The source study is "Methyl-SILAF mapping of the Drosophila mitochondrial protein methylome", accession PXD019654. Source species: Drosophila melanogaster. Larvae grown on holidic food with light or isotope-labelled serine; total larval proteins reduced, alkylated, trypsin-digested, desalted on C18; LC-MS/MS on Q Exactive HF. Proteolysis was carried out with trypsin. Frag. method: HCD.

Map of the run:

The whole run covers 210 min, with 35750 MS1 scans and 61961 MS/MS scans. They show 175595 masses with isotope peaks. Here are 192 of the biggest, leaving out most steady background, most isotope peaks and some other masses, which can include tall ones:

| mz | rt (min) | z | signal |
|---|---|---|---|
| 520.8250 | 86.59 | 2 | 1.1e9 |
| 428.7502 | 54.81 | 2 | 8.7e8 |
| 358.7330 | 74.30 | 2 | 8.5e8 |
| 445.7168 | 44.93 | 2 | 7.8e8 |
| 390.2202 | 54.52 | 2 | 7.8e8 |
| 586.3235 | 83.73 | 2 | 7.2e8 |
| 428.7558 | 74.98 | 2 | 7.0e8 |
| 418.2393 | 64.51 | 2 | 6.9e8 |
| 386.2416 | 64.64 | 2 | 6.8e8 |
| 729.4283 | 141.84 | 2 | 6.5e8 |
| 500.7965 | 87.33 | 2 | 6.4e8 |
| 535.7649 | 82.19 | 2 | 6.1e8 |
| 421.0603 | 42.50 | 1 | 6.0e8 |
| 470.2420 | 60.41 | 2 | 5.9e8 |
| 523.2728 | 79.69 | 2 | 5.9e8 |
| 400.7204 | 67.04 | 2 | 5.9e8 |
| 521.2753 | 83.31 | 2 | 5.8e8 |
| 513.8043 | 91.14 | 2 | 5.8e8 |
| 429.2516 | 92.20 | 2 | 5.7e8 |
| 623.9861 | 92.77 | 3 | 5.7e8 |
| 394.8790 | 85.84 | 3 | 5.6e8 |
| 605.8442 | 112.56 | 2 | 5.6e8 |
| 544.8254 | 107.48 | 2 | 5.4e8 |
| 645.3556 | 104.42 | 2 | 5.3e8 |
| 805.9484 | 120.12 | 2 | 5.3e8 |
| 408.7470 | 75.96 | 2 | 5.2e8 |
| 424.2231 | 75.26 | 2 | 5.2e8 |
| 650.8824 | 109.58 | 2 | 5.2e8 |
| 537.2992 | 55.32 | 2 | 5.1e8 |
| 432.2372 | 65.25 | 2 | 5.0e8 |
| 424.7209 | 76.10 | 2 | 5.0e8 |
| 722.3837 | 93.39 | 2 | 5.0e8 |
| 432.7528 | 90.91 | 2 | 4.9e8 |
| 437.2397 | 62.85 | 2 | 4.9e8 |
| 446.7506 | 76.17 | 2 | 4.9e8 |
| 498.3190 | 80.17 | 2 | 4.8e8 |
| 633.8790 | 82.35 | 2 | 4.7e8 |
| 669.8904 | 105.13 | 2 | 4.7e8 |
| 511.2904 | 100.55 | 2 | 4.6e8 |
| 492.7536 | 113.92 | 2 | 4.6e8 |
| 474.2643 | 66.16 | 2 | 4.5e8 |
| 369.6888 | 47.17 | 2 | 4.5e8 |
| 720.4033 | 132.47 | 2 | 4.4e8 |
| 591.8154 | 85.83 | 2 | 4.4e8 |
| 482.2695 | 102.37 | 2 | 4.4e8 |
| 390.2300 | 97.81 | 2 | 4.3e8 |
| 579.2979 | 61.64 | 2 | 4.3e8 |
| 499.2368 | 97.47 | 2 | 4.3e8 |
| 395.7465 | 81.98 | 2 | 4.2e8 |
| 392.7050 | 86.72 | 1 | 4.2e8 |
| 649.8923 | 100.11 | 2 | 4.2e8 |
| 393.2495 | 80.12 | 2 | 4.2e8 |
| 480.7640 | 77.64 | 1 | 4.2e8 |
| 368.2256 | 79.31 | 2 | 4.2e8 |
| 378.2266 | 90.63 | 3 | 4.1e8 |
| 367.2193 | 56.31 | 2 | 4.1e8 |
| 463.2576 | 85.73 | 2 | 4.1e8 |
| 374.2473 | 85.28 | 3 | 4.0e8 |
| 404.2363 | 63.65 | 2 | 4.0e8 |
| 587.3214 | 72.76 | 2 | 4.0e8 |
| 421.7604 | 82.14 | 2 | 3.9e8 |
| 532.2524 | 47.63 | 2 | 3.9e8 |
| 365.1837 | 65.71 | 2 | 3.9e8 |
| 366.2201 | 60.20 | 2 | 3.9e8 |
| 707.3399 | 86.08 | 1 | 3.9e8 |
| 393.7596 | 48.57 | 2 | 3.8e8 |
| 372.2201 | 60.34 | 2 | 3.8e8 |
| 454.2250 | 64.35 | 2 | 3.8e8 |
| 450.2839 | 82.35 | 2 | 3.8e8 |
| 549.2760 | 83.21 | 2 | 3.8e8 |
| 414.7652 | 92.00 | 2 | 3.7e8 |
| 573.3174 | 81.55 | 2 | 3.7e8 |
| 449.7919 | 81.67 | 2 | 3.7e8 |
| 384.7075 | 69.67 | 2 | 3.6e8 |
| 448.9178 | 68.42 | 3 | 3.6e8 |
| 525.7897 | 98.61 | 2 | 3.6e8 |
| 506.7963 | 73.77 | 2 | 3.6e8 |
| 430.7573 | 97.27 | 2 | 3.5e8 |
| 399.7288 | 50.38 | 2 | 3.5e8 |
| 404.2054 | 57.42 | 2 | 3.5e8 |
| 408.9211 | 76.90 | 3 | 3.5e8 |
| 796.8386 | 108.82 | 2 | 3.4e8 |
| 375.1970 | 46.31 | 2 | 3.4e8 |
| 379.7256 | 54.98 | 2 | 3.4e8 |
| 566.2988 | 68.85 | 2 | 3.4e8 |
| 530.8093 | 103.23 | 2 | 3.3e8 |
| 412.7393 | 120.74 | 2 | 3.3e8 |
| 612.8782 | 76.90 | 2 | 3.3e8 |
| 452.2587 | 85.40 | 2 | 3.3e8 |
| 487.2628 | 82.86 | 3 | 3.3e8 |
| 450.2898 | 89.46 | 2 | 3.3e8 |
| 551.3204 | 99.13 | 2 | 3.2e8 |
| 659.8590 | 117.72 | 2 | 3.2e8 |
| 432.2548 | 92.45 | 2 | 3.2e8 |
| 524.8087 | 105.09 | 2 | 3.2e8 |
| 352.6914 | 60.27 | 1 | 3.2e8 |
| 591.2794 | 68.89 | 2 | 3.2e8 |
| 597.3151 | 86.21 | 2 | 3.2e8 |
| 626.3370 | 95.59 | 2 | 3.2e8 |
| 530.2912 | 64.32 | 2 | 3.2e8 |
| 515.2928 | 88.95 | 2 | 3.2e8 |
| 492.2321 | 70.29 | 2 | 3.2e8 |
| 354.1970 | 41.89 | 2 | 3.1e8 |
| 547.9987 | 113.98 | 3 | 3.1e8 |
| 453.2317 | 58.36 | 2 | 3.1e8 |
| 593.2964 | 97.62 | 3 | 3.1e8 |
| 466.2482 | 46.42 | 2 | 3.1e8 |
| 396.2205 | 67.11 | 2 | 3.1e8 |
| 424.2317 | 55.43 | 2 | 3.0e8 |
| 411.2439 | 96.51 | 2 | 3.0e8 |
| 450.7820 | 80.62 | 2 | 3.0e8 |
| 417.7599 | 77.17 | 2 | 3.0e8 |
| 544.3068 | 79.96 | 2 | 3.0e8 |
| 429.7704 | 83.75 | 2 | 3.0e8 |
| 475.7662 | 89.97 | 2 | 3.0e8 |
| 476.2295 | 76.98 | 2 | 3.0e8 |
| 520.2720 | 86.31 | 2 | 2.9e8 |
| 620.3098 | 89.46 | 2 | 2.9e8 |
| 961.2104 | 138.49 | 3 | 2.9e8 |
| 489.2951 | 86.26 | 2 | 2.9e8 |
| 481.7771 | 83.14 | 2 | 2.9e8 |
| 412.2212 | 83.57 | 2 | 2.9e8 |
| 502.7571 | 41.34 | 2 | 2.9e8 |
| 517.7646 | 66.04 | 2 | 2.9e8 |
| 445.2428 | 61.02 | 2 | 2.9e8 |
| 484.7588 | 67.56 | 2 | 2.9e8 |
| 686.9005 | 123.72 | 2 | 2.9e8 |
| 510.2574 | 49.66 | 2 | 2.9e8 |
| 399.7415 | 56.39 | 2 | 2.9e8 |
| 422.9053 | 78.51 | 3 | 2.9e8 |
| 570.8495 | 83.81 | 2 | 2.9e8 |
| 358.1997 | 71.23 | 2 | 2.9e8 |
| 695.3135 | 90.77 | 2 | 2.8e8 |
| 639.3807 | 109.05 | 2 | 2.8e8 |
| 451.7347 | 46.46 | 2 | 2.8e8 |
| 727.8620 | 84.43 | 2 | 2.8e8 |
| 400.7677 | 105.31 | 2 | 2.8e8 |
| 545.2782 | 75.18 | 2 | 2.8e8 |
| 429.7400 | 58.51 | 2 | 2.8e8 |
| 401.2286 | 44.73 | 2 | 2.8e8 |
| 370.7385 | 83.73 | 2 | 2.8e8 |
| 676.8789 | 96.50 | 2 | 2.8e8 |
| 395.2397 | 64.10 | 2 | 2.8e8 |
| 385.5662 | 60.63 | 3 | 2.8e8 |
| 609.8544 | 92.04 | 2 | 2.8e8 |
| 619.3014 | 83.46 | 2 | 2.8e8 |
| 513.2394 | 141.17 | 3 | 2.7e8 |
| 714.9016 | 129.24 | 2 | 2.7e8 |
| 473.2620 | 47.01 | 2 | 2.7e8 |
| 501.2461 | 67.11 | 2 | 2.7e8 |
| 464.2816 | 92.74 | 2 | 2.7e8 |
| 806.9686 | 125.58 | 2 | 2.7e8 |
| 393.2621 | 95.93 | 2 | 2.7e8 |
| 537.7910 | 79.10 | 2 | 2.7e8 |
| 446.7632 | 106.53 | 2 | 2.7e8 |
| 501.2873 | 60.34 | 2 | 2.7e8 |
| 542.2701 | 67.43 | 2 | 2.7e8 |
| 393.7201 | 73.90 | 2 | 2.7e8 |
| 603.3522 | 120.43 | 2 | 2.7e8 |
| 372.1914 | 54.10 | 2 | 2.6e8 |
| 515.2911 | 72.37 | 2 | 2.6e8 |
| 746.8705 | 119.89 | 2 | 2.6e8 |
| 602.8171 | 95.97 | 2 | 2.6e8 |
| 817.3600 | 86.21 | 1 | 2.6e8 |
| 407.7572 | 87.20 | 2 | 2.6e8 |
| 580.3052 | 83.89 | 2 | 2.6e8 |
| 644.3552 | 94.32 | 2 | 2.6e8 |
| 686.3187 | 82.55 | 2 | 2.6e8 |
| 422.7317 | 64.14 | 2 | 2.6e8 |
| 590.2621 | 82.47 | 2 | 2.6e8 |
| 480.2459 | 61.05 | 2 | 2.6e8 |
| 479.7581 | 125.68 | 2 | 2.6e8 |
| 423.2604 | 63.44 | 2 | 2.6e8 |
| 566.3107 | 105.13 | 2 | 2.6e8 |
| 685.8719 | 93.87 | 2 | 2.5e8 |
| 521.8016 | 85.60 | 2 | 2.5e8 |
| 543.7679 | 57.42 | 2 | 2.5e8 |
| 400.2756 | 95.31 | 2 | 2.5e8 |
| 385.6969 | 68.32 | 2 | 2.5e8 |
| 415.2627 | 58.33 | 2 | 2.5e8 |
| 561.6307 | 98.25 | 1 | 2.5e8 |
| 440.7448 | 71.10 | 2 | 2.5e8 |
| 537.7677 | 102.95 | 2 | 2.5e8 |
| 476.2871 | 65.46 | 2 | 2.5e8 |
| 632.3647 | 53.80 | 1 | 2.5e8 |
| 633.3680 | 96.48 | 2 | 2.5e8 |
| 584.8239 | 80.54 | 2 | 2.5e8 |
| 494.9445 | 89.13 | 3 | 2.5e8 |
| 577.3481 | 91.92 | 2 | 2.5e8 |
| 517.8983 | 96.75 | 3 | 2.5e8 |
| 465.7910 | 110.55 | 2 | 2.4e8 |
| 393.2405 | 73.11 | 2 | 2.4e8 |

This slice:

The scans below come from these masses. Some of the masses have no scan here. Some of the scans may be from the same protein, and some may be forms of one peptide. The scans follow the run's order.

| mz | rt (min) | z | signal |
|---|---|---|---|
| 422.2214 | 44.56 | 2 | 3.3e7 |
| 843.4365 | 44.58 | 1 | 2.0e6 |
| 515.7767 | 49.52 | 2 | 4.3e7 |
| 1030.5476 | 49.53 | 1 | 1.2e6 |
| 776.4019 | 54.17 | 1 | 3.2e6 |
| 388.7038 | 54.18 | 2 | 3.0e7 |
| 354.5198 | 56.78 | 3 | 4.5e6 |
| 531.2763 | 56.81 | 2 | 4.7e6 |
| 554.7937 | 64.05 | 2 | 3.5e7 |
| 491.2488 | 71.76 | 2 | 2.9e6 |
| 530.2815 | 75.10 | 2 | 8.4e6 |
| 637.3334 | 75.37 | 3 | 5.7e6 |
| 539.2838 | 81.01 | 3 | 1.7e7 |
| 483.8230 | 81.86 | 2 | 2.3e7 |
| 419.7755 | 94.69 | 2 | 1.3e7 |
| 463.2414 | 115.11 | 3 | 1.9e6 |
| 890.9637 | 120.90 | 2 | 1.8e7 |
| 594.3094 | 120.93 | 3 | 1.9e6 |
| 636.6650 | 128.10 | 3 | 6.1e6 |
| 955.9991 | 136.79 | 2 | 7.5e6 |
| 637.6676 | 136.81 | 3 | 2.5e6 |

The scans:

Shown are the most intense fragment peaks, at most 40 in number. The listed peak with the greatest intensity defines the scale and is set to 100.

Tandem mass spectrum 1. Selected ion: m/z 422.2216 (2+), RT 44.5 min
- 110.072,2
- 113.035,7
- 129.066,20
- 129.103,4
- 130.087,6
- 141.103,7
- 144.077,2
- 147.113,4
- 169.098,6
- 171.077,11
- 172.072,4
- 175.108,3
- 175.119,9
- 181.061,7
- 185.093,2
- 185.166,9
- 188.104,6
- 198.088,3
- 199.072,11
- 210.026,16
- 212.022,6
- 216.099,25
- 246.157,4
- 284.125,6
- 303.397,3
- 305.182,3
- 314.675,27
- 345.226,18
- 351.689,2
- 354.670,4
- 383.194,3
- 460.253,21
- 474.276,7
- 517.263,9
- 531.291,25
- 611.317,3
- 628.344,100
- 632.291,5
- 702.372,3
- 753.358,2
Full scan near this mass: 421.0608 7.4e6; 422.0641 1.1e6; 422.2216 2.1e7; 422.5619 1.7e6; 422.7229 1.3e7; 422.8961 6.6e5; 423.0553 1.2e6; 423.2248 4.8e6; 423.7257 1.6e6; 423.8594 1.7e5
Fragment matches: 175.12 y1 +R | 246.16 y2 +A | 345.23 y3 +V | 460.25 y4 +D | 531.29 y5 +A | 628.34 y6 +P | 314.68 y6(2+) | 216.10 b2 +TN | 611.32 y6-NH3 | 198.09 b2-H2O | 199.07 b2-NH3 | 188.10 a2 | 141.10 PA-CO internal | 169.10 PA internal | 284.13 PAD internal | 383.19 PADV internal
Ranked matches:
- TNPADVAR 0.99

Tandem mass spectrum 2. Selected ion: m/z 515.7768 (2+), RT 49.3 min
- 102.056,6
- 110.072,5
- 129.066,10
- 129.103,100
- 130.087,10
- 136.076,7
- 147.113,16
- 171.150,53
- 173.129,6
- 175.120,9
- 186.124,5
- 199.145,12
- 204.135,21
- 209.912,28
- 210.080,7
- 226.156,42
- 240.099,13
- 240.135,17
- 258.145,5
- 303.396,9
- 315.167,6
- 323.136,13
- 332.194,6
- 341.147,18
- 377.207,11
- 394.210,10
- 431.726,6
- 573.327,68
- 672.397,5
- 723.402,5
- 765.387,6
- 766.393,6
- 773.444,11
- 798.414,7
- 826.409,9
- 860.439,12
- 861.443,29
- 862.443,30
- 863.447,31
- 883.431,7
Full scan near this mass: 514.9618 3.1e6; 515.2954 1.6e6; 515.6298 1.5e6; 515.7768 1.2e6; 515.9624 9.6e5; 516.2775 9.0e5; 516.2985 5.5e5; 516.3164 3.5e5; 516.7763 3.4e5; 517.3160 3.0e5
Fragment matches: 147.11 y1 +K | 377.21 y3 +TE | 573.33 y5 +PV | 672.40 y6 +V | 773.44 y7 +T | 129.10 y1-H2O | 130.09 y1-NH3 | 258.15 y2-H2O | 240.10 b2-H2O | 341.15 b3-H2O | 102.06 a1
Ranked matches:
- EQTVPVTEK 0.99

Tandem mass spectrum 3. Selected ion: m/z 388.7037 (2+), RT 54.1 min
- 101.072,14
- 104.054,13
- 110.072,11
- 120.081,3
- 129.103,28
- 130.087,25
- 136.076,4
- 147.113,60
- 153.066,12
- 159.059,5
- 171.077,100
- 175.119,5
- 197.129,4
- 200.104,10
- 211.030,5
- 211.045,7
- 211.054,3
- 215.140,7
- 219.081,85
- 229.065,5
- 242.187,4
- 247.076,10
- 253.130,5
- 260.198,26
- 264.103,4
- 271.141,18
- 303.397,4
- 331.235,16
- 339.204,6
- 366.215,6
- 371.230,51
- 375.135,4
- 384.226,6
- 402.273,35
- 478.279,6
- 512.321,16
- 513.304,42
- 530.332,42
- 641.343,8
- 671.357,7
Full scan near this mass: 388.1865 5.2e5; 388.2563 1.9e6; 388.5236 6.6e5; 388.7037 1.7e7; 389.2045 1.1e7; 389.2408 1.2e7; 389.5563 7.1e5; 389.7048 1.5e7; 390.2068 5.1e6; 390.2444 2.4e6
Fragment matches: 147.11 y1 +K | 260.20 y2 +I | 331.24 y3 +A | 402.27 y4 +A | 530.33 y5 +Q | 247.08 b2 +DM | 375.14 b3 +Q | 129.10 y1-H2O | 130.09 y1-NH3 | 242.19 y2-H2O | 513.30 y5-NH3 | 229.07 b2-H2O | 219.08 a2 | 200.10 QA internal | 271.14 QAA internal | 384.23 QAAI internal | 101.07 immonium Q | 104.05 immonium M
Ranked matches:
- DMQAAIK 0.99

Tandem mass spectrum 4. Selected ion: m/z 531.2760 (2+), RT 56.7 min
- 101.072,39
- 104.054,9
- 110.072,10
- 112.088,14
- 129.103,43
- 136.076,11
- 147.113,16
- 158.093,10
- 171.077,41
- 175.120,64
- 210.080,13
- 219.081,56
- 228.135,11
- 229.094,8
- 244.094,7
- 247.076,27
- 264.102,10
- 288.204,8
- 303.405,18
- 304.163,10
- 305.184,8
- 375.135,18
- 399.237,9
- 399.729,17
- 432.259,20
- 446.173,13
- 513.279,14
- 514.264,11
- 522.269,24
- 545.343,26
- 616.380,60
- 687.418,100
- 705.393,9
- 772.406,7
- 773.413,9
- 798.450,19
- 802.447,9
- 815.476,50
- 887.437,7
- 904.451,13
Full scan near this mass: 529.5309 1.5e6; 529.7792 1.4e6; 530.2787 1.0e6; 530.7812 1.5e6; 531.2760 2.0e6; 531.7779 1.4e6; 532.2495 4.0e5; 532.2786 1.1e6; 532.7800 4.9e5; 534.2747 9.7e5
Relative to scan 3, the neutral mass is about 285.14 Da heavier. Recurring here: scan 3's b2 and b3. Shifted by that mass: that scan's y1 to 432.26 (y3 here), y2 to 545.34 (y4 here), y3 to 616.38 (y5 here), y4 to 687.42 (y6 here), y5 to 815.48 (y7 here).
Fragment matches: 175.12 y1 +R | 304.16 y2 +E | 432.26 y3 +K | 545.34 y4 +I | 616.38 y5 +A | 687.42 y6 +A | 815.48 y7 +Q | 247.08 b2 +DM | 375.14 b3 +Q | 446.17 b4 +A | 887.44 b8 | 158.09 y1-NH3 | 798.45 y7-NH3 | 399.24 y7-H2O(2+) | 399.73 y7-NH3(2+) | 219.08 a2 | 522.27 p-H2O(2+) | 101.07 immonium Q | 104.05 immonium M | 112.09 immonium R-NH3
Ranked matches:
- DMQAAIKER 0.99

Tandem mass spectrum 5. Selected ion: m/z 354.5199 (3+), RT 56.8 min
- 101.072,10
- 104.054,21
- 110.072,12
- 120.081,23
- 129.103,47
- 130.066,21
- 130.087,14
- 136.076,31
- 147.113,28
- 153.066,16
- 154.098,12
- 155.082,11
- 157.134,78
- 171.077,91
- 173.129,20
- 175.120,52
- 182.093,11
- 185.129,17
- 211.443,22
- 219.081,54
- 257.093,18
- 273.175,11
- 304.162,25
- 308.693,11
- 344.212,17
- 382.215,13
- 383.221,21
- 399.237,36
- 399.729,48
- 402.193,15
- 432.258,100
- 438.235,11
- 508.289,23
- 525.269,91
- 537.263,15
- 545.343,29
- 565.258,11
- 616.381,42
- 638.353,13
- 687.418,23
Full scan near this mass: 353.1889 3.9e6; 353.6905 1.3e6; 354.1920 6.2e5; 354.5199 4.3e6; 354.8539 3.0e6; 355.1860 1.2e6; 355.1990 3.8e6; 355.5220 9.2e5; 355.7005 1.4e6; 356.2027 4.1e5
The same neutral mass as scan 4, at another charge and at about the same time. The peaks in common include scan 4's y1, y2, y3, y4, y5 and y6.
Fragment matches: 175.12 y1 +R | 304.16 y2 +E | 432.26 y3 +K | 545.34 y4 +I | 273.18 y4(2+) | 616.38 y5 +A | 308.69 y5(2+) | 687.42 y6 +A | 344.21 y6(2+) | 399.24 y7-H2O(2+) | 399.73 y7-NH3(2+) | 219.08 a2 | 157.13 AI-CO internal | 185.13 AI internal | 101.07 immonium Q | 104.05 immonium M
Ranked matches:
- DMQAAIKER 0.99

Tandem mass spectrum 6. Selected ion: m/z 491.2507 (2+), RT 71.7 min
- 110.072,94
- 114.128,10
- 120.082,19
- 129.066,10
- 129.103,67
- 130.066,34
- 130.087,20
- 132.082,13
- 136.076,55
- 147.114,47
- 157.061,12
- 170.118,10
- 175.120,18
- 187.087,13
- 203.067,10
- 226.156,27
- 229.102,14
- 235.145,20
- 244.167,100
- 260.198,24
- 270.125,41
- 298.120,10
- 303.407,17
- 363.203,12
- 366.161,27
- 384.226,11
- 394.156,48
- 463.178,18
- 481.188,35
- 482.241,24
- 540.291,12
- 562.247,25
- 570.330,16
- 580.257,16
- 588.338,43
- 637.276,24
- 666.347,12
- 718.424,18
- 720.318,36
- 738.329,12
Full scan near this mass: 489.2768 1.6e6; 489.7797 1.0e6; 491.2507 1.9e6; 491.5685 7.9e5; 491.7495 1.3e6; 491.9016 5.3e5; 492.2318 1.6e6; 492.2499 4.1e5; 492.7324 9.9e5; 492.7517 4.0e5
Fragment matches: 147.11 y1 +K | 244.17 y2 +P | 588.34 y6 | 363.20 y7(2+) +H | 394.16 b3 +C(+39.99)LH | 481.19 b4 +S | 580.26 b5 +V | 637.28 b6 +G | 738.33 b7 +T | 129.10 y1-H2O | 130.09 y1-NH3 | 226.16 y2-H2O | 384.23 y4-H2O | 570.33 y6-H2O | 463.18 b4-H2O | 562.25 b5-H2O | 720.32 b7-H2O | 229.10 a2 | 366.16 a3 | 482.24 p-H2O(2+) | 110.07 immonium H
Ranked matches:
- C(+39.99)LHSVGTPK 0.40

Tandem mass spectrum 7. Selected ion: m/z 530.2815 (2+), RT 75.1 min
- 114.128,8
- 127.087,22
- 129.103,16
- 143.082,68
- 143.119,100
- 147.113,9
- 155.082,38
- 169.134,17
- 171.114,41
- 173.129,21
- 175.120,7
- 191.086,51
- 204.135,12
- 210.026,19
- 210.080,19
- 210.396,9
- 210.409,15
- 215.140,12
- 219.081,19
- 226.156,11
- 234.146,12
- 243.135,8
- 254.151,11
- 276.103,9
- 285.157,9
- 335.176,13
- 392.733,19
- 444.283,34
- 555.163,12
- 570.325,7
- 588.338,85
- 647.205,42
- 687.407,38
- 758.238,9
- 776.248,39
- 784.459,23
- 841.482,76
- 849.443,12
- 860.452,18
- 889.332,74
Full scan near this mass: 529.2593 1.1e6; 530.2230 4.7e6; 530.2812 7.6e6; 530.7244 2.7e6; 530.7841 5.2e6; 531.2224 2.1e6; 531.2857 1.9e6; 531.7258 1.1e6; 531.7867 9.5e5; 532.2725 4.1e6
Fragment matches: 147.11 y1 +K | 234.15 y2 +S | 444.28 y4 +PL | 588.34 y6 +GS | 687.41 y7 +V | 784.46 y8 +P | 392.73 y8(2+) | 841.48 y9 +G | 219.08 b2 +SM | 276.10 b3 +G | 129.10 y1-H2O | 570.33 y6-H2O | 191.09 a2 | 254.15 GPV internal
Ranked matches:
- SMGPVGSPLSK 0.99

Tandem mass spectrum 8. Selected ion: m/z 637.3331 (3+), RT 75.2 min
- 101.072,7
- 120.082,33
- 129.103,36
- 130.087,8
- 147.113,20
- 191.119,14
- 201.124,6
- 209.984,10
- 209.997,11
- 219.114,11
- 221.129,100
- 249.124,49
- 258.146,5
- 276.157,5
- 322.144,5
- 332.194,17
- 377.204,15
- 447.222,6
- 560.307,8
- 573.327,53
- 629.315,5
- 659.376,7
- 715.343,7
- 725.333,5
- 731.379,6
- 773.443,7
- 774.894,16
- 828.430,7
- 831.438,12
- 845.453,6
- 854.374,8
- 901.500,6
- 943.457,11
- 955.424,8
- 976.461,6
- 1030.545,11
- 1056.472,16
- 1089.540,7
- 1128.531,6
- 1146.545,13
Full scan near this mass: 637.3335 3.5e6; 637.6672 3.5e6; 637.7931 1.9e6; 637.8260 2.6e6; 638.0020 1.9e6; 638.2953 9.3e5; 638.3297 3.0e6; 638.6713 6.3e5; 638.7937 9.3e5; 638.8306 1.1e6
Against scan 2, the neutral mass is about 879.44 Da heavier. Shared peaks include that scan's y1, y3, y5 and y7.
Fragment matches: 147.11 y1 +K | 276.16 y2 +E | 377.20 y3 +T | 573.33 y5 +PV | 773.44 y7 +TV | 901.50 y8 +Q | 1030.55 y9 +E | 731.38 y13(2+) | 774.89 y14(2+) +S | 831.44 y15(2+) +I | 249.12 b2 +TF | 129.10 y1-H2O | 130.09 y1-NH3 | 258.15 y2-H2O | 221.13 a2 | 201.12 IS internal | 101.07 immonium Q | 120.08 immonium F
Ranked matches:
- TFISTDSKEQTVPVTEK 0.99

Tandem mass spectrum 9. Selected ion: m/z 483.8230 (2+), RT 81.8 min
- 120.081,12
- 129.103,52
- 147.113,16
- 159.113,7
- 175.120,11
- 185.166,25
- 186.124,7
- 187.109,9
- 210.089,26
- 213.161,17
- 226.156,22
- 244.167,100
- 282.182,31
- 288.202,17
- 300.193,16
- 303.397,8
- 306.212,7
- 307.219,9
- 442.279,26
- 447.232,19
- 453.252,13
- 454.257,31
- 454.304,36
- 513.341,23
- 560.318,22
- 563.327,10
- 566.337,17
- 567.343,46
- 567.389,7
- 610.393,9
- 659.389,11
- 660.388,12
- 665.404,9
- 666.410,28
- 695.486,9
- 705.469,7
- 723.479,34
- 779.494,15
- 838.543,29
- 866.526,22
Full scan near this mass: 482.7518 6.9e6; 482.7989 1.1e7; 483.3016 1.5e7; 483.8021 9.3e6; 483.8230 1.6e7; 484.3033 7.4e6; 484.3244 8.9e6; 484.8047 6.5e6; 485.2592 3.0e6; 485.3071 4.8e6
Fragment matches: 147.11 y1 +K | 244.17 y2 +P | 454.30 y4 +PL | 567.39 y5 +I | 838.54 y8 +GTI | 186.12 b2 +KG | 513.34 b5 +TII | 610.39 b6 +P | 723.48 b7 +L | 129.10 y1-H2O | 226.16 y2-H2O | 705.47 b7-H2O | 695.49 a7
Ranked matches:
- KGTIIPLPK 0.99

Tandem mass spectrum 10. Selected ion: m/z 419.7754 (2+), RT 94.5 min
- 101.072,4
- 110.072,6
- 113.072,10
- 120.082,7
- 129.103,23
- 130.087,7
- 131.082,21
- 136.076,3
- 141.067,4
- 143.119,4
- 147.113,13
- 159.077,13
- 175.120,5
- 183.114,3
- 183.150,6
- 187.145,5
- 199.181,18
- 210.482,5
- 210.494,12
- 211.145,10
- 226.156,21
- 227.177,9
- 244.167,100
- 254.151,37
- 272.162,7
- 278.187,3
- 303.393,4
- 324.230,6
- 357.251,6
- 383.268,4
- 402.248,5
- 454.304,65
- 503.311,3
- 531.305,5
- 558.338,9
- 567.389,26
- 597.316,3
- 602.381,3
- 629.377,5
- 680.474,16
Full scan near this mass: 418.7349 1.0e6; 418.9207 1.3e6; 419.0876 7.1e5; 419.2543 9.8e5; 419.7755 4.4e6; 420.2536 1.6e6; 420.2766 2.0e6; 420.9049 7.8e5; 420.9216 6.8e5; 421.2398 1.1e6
Relative to scan 9, this peptide measures about 128.10 Da lighter. The peaks in common include scan 9's y1, y2, y4 and y5.
Fragment matches: 147.11 y1 +K | 244.17 y2 +P | 357.25 y3 +L | 454.30 y4 +P | 567.39 y5 +I | 680.47 y6 +I | 159.08 b2 +GT | 272.16 b3 +I | 129.10 y1-H2O | 130.09 y1-NH3 | 226.16 y2-H2O | 141.07 b2-H2O | 254.15 b3-H2O | 131.08 a2 | 183.15 IP-CO internal | 199.18 II-CO internal | 211.15 IP internal | 227.18 II internal | 324.23 IIP internal
Ranked matches:
- GTIIPLPK 0.99

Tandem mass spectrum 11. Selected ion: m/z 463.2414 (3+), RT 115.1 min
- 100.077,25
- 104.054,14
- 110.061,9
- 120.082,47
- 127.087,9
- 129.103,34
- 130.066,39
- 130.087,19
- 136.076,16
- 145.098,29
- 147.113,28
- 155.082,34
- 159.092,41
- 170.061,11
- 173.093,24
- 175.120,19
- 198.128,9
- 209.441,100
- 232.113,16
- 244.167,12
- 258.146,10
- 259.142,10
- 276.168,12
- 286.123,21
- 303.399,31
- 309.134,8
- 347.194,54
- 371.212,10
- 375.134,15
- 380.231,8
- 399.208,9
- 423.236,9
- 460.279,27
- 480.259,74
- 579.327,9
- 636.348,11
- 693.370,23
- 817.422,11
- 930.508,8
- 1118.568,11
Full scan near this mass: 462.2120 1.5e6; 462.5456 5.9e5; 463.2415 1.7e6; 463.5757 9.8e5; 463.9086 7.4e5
Fragment matches: 147.11 y1 +K | 347.19 y3 +AE | 460.28 y4 +I | 817.42 y7 +GNW | 930.51 y8 +L | 1118.57 y10 +GM | 173.09 b2 +AT | 129.10 y1-H2O | 130.09 y1-NH3 | 258.15 y2-H2O | 155.08 b2-H2O | 145.10 a2 | 286.12 PGM internal | 371.21 WIA internal | 399.21 PGML internal | 104.05 immonium M | 159.09 immonium W
Ranked matches:
- ATPGMLGNWIAEK 0.99

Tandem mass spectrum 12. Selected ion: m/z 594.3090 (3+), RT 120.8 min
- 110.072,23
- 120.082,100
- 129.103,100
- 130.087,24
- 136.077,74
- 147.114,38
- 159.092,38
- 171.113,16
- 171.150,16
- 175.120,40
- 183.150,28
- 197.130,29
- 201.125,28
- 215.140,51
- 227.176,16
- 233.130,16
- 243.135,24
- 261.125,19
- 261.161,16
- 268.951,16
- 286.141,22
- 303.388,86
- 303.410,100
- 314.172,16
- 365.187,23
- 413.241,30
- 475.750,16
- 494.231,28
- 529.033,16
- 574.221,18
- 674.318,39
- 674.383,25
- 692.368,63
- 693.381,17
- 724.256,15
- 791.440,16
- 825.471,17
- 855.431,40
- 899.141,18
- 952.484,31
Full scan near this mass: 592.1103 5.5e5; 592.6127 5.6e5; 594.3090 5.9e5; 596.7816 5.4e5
Fragment matches: 147.11 y1 +K | 365.19 y3 +SM | 494.23 y4 +E | 692.37 y6 +VV | 855.43 y7 +Y | 952.48 y8 +P | 171.11 b2 +IG | 413.24 b4 +IE | 129.10 y1-H2O | 130.09 y1-NH3 | 261.13 y2-NH3 | 136.08 immonium Y
Ranked matches:
- IGIEITDSPYVVESMK 0.99

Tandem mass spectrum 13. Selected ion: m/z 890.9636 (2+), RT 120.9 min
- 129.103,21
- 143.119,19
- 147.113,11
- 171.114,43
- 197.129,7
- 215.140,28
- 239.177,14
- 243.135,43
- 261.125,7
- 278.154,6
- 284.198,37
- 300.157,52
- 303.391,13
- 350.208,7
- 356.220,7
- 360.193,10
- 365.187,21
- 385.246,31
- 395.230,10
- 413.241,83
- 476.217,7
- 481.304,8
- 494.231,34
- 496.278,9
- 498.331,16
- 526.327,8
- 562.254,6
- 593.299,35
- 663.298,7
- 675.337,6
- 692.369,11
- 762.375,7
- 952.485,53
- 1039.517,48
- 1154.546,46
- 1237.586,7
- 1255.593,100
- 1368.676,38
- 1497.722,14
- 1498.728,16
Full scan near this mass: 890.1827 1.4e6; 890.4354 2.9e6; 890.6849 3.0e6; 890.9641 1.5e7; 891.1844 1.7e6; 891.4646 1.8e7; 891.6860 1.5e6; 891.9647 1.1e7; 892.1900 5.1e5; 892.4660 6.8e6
The same neutral mass as scan 12, at another charge and at about the same time. Recurring here: that scan's b2, b4, y1, y3, y4, y6 and y8.
Fragment matches: 147.11 y1 +K | 278.15 y2 +M | 365.19 y3 +S | 494.23 y4 +E | 593.30 y5 +V | 692.37 y6 +V | 952.49 y8 +PY | 1039.52 y9 +S | 1154.55 y10 +D | 1255.59 y11 +T | 1368.68 y12 +I | 1497.72 y13 +E | 171.11 b2 +IG | 284.20 b3 +I | 413.24 b4 +E | 526.33 b5 +I | 129.10 y1-H2O | 261.13 y2-NH3 | 476.22 y4-H2O | 675.34 y6-NH3 | 1237.59 y11-H2O | 395.23 b4-H2O | 143.12 a2 | 385.25 a4 | 498.33 a5 | 197.13 IT-H2O internal | 215.14 IT internal | 243.14 IE internal | 300.16 GIE internal | 356.22 IEI internal | 360.19 PYV internal | 1498.73 y13+i
Ranked matches:
- IGIEITDSPYVVESMK 0.99

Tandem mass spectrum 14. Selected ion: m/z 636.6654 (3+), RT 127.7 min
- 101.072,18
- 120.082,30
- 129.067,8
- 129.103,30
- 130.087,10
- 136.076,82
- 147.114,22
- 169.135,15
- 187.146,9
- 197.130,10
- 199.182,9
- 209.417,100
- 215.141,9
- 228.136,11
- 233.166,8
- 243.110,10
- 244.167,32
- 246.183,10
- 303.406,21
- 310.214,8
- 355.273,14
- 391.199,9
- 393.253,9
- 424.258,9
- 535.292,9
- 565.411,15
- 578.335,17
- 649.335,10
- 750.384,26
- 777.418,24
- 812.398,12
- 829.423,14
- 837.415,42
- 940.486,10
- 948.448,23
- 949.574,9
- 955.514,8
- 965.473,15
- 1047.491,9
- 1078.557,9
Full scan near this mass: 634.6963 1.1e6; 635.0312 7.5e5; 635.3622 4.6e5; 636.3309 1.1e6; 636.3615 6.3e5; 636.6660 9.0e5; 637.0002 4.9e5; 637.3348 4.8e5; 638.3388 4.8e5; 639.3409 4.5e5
Fragment matches: 147.11 y1 +K | 246.18 y2 +V | 393.25 y3 +F | 197.13 y3(2+) | 578.34 y5 +GQ | 750.38 y7 +GD | 837.42 y8 +S | 965.47 y9 +Q | 1078.56 y10 +L | 129.07 b2 +AG | 243.11 b3 +N | 829.42 b8 | 129.10 y1-H2O | 130.09 y1-NH3 | 948.45 y9-NH3 | 535.29 b6-NH3 | 649.34 b7-NH3 | 812.40 b8-NH3 | 101.07 a2 | 228.14 LN internal | 310.21 PVL internal | 391.20 LNY internal | 424.26 NPVL internal | 120.08 immonium F | 136.08 immonium Y
Ranked matches:
- AGNPVLNYLQSGDGQFVK selected as M+1 0.99

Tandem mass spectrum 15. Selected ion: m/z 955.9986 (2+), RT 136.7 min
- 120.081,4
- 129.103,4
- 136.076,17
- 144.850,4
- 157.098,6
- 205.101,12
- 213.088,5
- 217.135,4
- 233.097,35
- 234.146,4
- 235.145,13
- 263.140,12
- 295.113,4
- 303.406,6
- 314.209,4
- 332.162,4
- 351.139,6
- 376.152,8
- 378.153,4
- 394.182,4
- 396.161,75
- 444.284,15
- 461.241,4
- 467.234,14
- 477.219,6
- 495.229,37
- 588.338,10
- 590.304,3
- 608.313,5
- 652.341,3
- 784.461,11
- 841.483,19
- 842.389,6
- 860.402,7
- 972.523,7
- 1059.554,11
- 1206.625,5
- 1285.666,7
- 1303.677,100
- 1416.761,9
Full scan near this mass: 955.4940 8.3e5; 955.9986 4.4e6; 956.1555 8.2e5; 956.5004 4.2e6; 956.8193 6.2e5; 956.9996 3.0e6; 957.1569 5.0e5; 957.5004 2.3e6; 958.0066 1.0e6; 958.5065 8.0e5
Relative to scan 7, the neutral mass is about 851.43 Da heavier. Recurring here: that scan's y2, y4, y6, y8 and y9.
Fragment matches: 234.15 y2 +SK | 444.28 y4 +PL | 588.34 y6 +GS | 784.46 y8 +PV | 841.48 y9 +G | 972.52 y10 +M | 1059.55 y11 +S | 1206.63 y12 +F | 1303.68 y13 +P | 652.34 y13(2+) | 1416.76 y14 +I | 233.10 b2 +TM | 396.16 b3 +Y | 495.23 b4 +V | 608.31 b5 +I | 129.10 y1-H2O | 1285.67 y13-H2O | 378.15 b3-H2O | 477.22 b4-H2O | 590.30 b5-H2O | 205.10 a2 | 467.23 a4 | 157.10 VG internal | 235.15 YV-CO internal | 263.14 YV internal | 295.11 MY internal | 332.16 PFS internal | 394.18 MYV internal | 120.08 immonium F | 136.08 immonium Y
Ranked matches:
- TMYVIPFSMGPVGSPLSK 0.99

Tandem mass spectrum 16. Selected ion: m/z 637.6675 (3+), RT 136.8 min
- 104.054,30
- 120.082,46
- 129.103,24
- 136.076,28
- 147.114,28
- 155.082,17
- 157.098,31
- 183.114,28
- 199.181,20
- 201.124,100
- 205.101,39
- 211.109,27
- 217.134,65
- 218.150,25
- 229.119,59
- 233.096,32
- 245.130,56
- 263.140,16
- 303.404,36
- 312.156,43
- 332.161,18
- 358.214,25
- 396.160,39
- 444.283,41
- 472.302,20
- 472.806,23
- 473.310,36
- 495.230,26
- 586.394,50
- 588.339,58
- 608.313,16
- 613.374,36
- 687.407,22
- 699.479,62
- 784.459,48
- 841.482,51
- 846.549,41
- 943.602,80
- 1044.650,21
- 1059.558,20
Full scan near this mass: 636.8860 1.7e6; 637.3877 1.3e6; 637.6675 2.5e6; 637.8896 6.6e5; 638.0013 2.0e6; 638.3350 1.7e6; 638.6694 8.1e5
Same neutral mass as scan 15, at another charge and at about the same time. The peaks in common include scan 15's b3, b4, b5, y4, y6, y8, y9 and y11.
Fragment matches: 147.11 y1 +K | 444.28 y4 +PLS | 588.34 y6 +GS | 687.41 y7 +V | 784.46 y8 +P | 841.48 y9 +G | 1059.56 y11 +SM | 233.10 b2 +TM | 396.16 b3 +Y | 495.23 b4 +V | 608.31 b5 +I | 129.10 y1-H2O | 205.10 a2 | 332.16 PFS internal | 358.21 IPF internal | 104.05 immonium M | 120.08 immonium F | 136.08 immonium Y
Ranked matches:
- TMYVIPFSMGPVGSPLSK 0.99
Probably mixed in: EVTPFLLAAIAK (2+), giving 218.15 y2 | 229.12 b2 | 473.31 y5 | 586.39 y6 | 699.48 y7 | 846.55 y8 | 943.60 y9 | 1044.65 y10

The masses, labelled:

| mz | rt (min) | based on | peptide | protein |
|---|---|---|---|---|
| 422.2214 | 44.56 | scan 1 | TNPADVAR | Pepck2 |
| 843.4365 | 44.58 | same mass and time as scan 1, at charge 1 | TNPADVAR | Pepck2 |
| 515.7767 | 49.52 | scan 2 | EQTVPVTEK | Pepck2 |
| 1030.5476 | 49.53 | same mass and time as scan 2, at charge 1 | EQTVPVTEK | Pepck2 |
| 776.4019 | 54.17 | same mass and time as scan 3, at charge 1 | DMQAAIK | Pepck2 |
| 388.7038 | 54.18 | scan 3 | DMQAAIK | Pepck2 |
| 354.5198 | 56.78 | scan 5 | DMQAAIKER | Pepck2 |
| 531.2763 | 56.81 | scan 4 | DMQAAIKER | Pepck2 |
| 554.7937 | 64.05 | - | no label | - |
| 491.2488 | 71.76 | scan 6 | C(+39.99)LHSVGTPK (only a guess) | Pepck2, if the peptide is right |
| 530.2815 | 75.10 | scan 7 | SMGPVGSPLSK | Pepck2 |
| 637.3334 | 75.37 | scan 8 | TFISTDSKEQTVPVTEK | Pepck2 |
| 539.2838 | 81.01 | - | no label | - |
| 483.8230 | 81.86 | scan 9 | KGTIIPLPK | Pepck2 |
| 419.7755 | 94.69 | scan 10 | GTIIPLPK | Pepck2 |
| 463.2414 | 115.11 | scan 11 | ATPGMLGNWIAEK | Pepck2 |
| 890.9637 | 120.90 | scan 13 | IGIEITDSPYVVESMK | Pepck2 |
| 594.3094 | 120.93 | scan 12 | IGIEITDSPYVVESMK | Pepck2 |
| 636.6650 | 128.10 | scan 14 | AGNPVLNYLQSGDGQFVK selected as M+1 | Pepck2 |
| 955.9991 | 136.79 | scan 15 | TMYVIPFSMGPVGSPLSK | Pepck2 |
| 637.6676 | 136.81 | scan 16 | TMYVIPFSMGPVGSPLSK | Pepck2 |

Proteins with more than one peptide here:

- Scans 1, 2, 3, 4, 5, 7, 8, 9, 10, 11, 12, 13, 14, 15 and 16: 12 peptides of Phosphoenolpyruvate carboxykinase [GTP] (Pepck2, Q7JXB5). These scans cover residues 79-87, 96-103, 108-146, 155-188 and 193-210 of its 638 residues. Scan 6 may belong here too.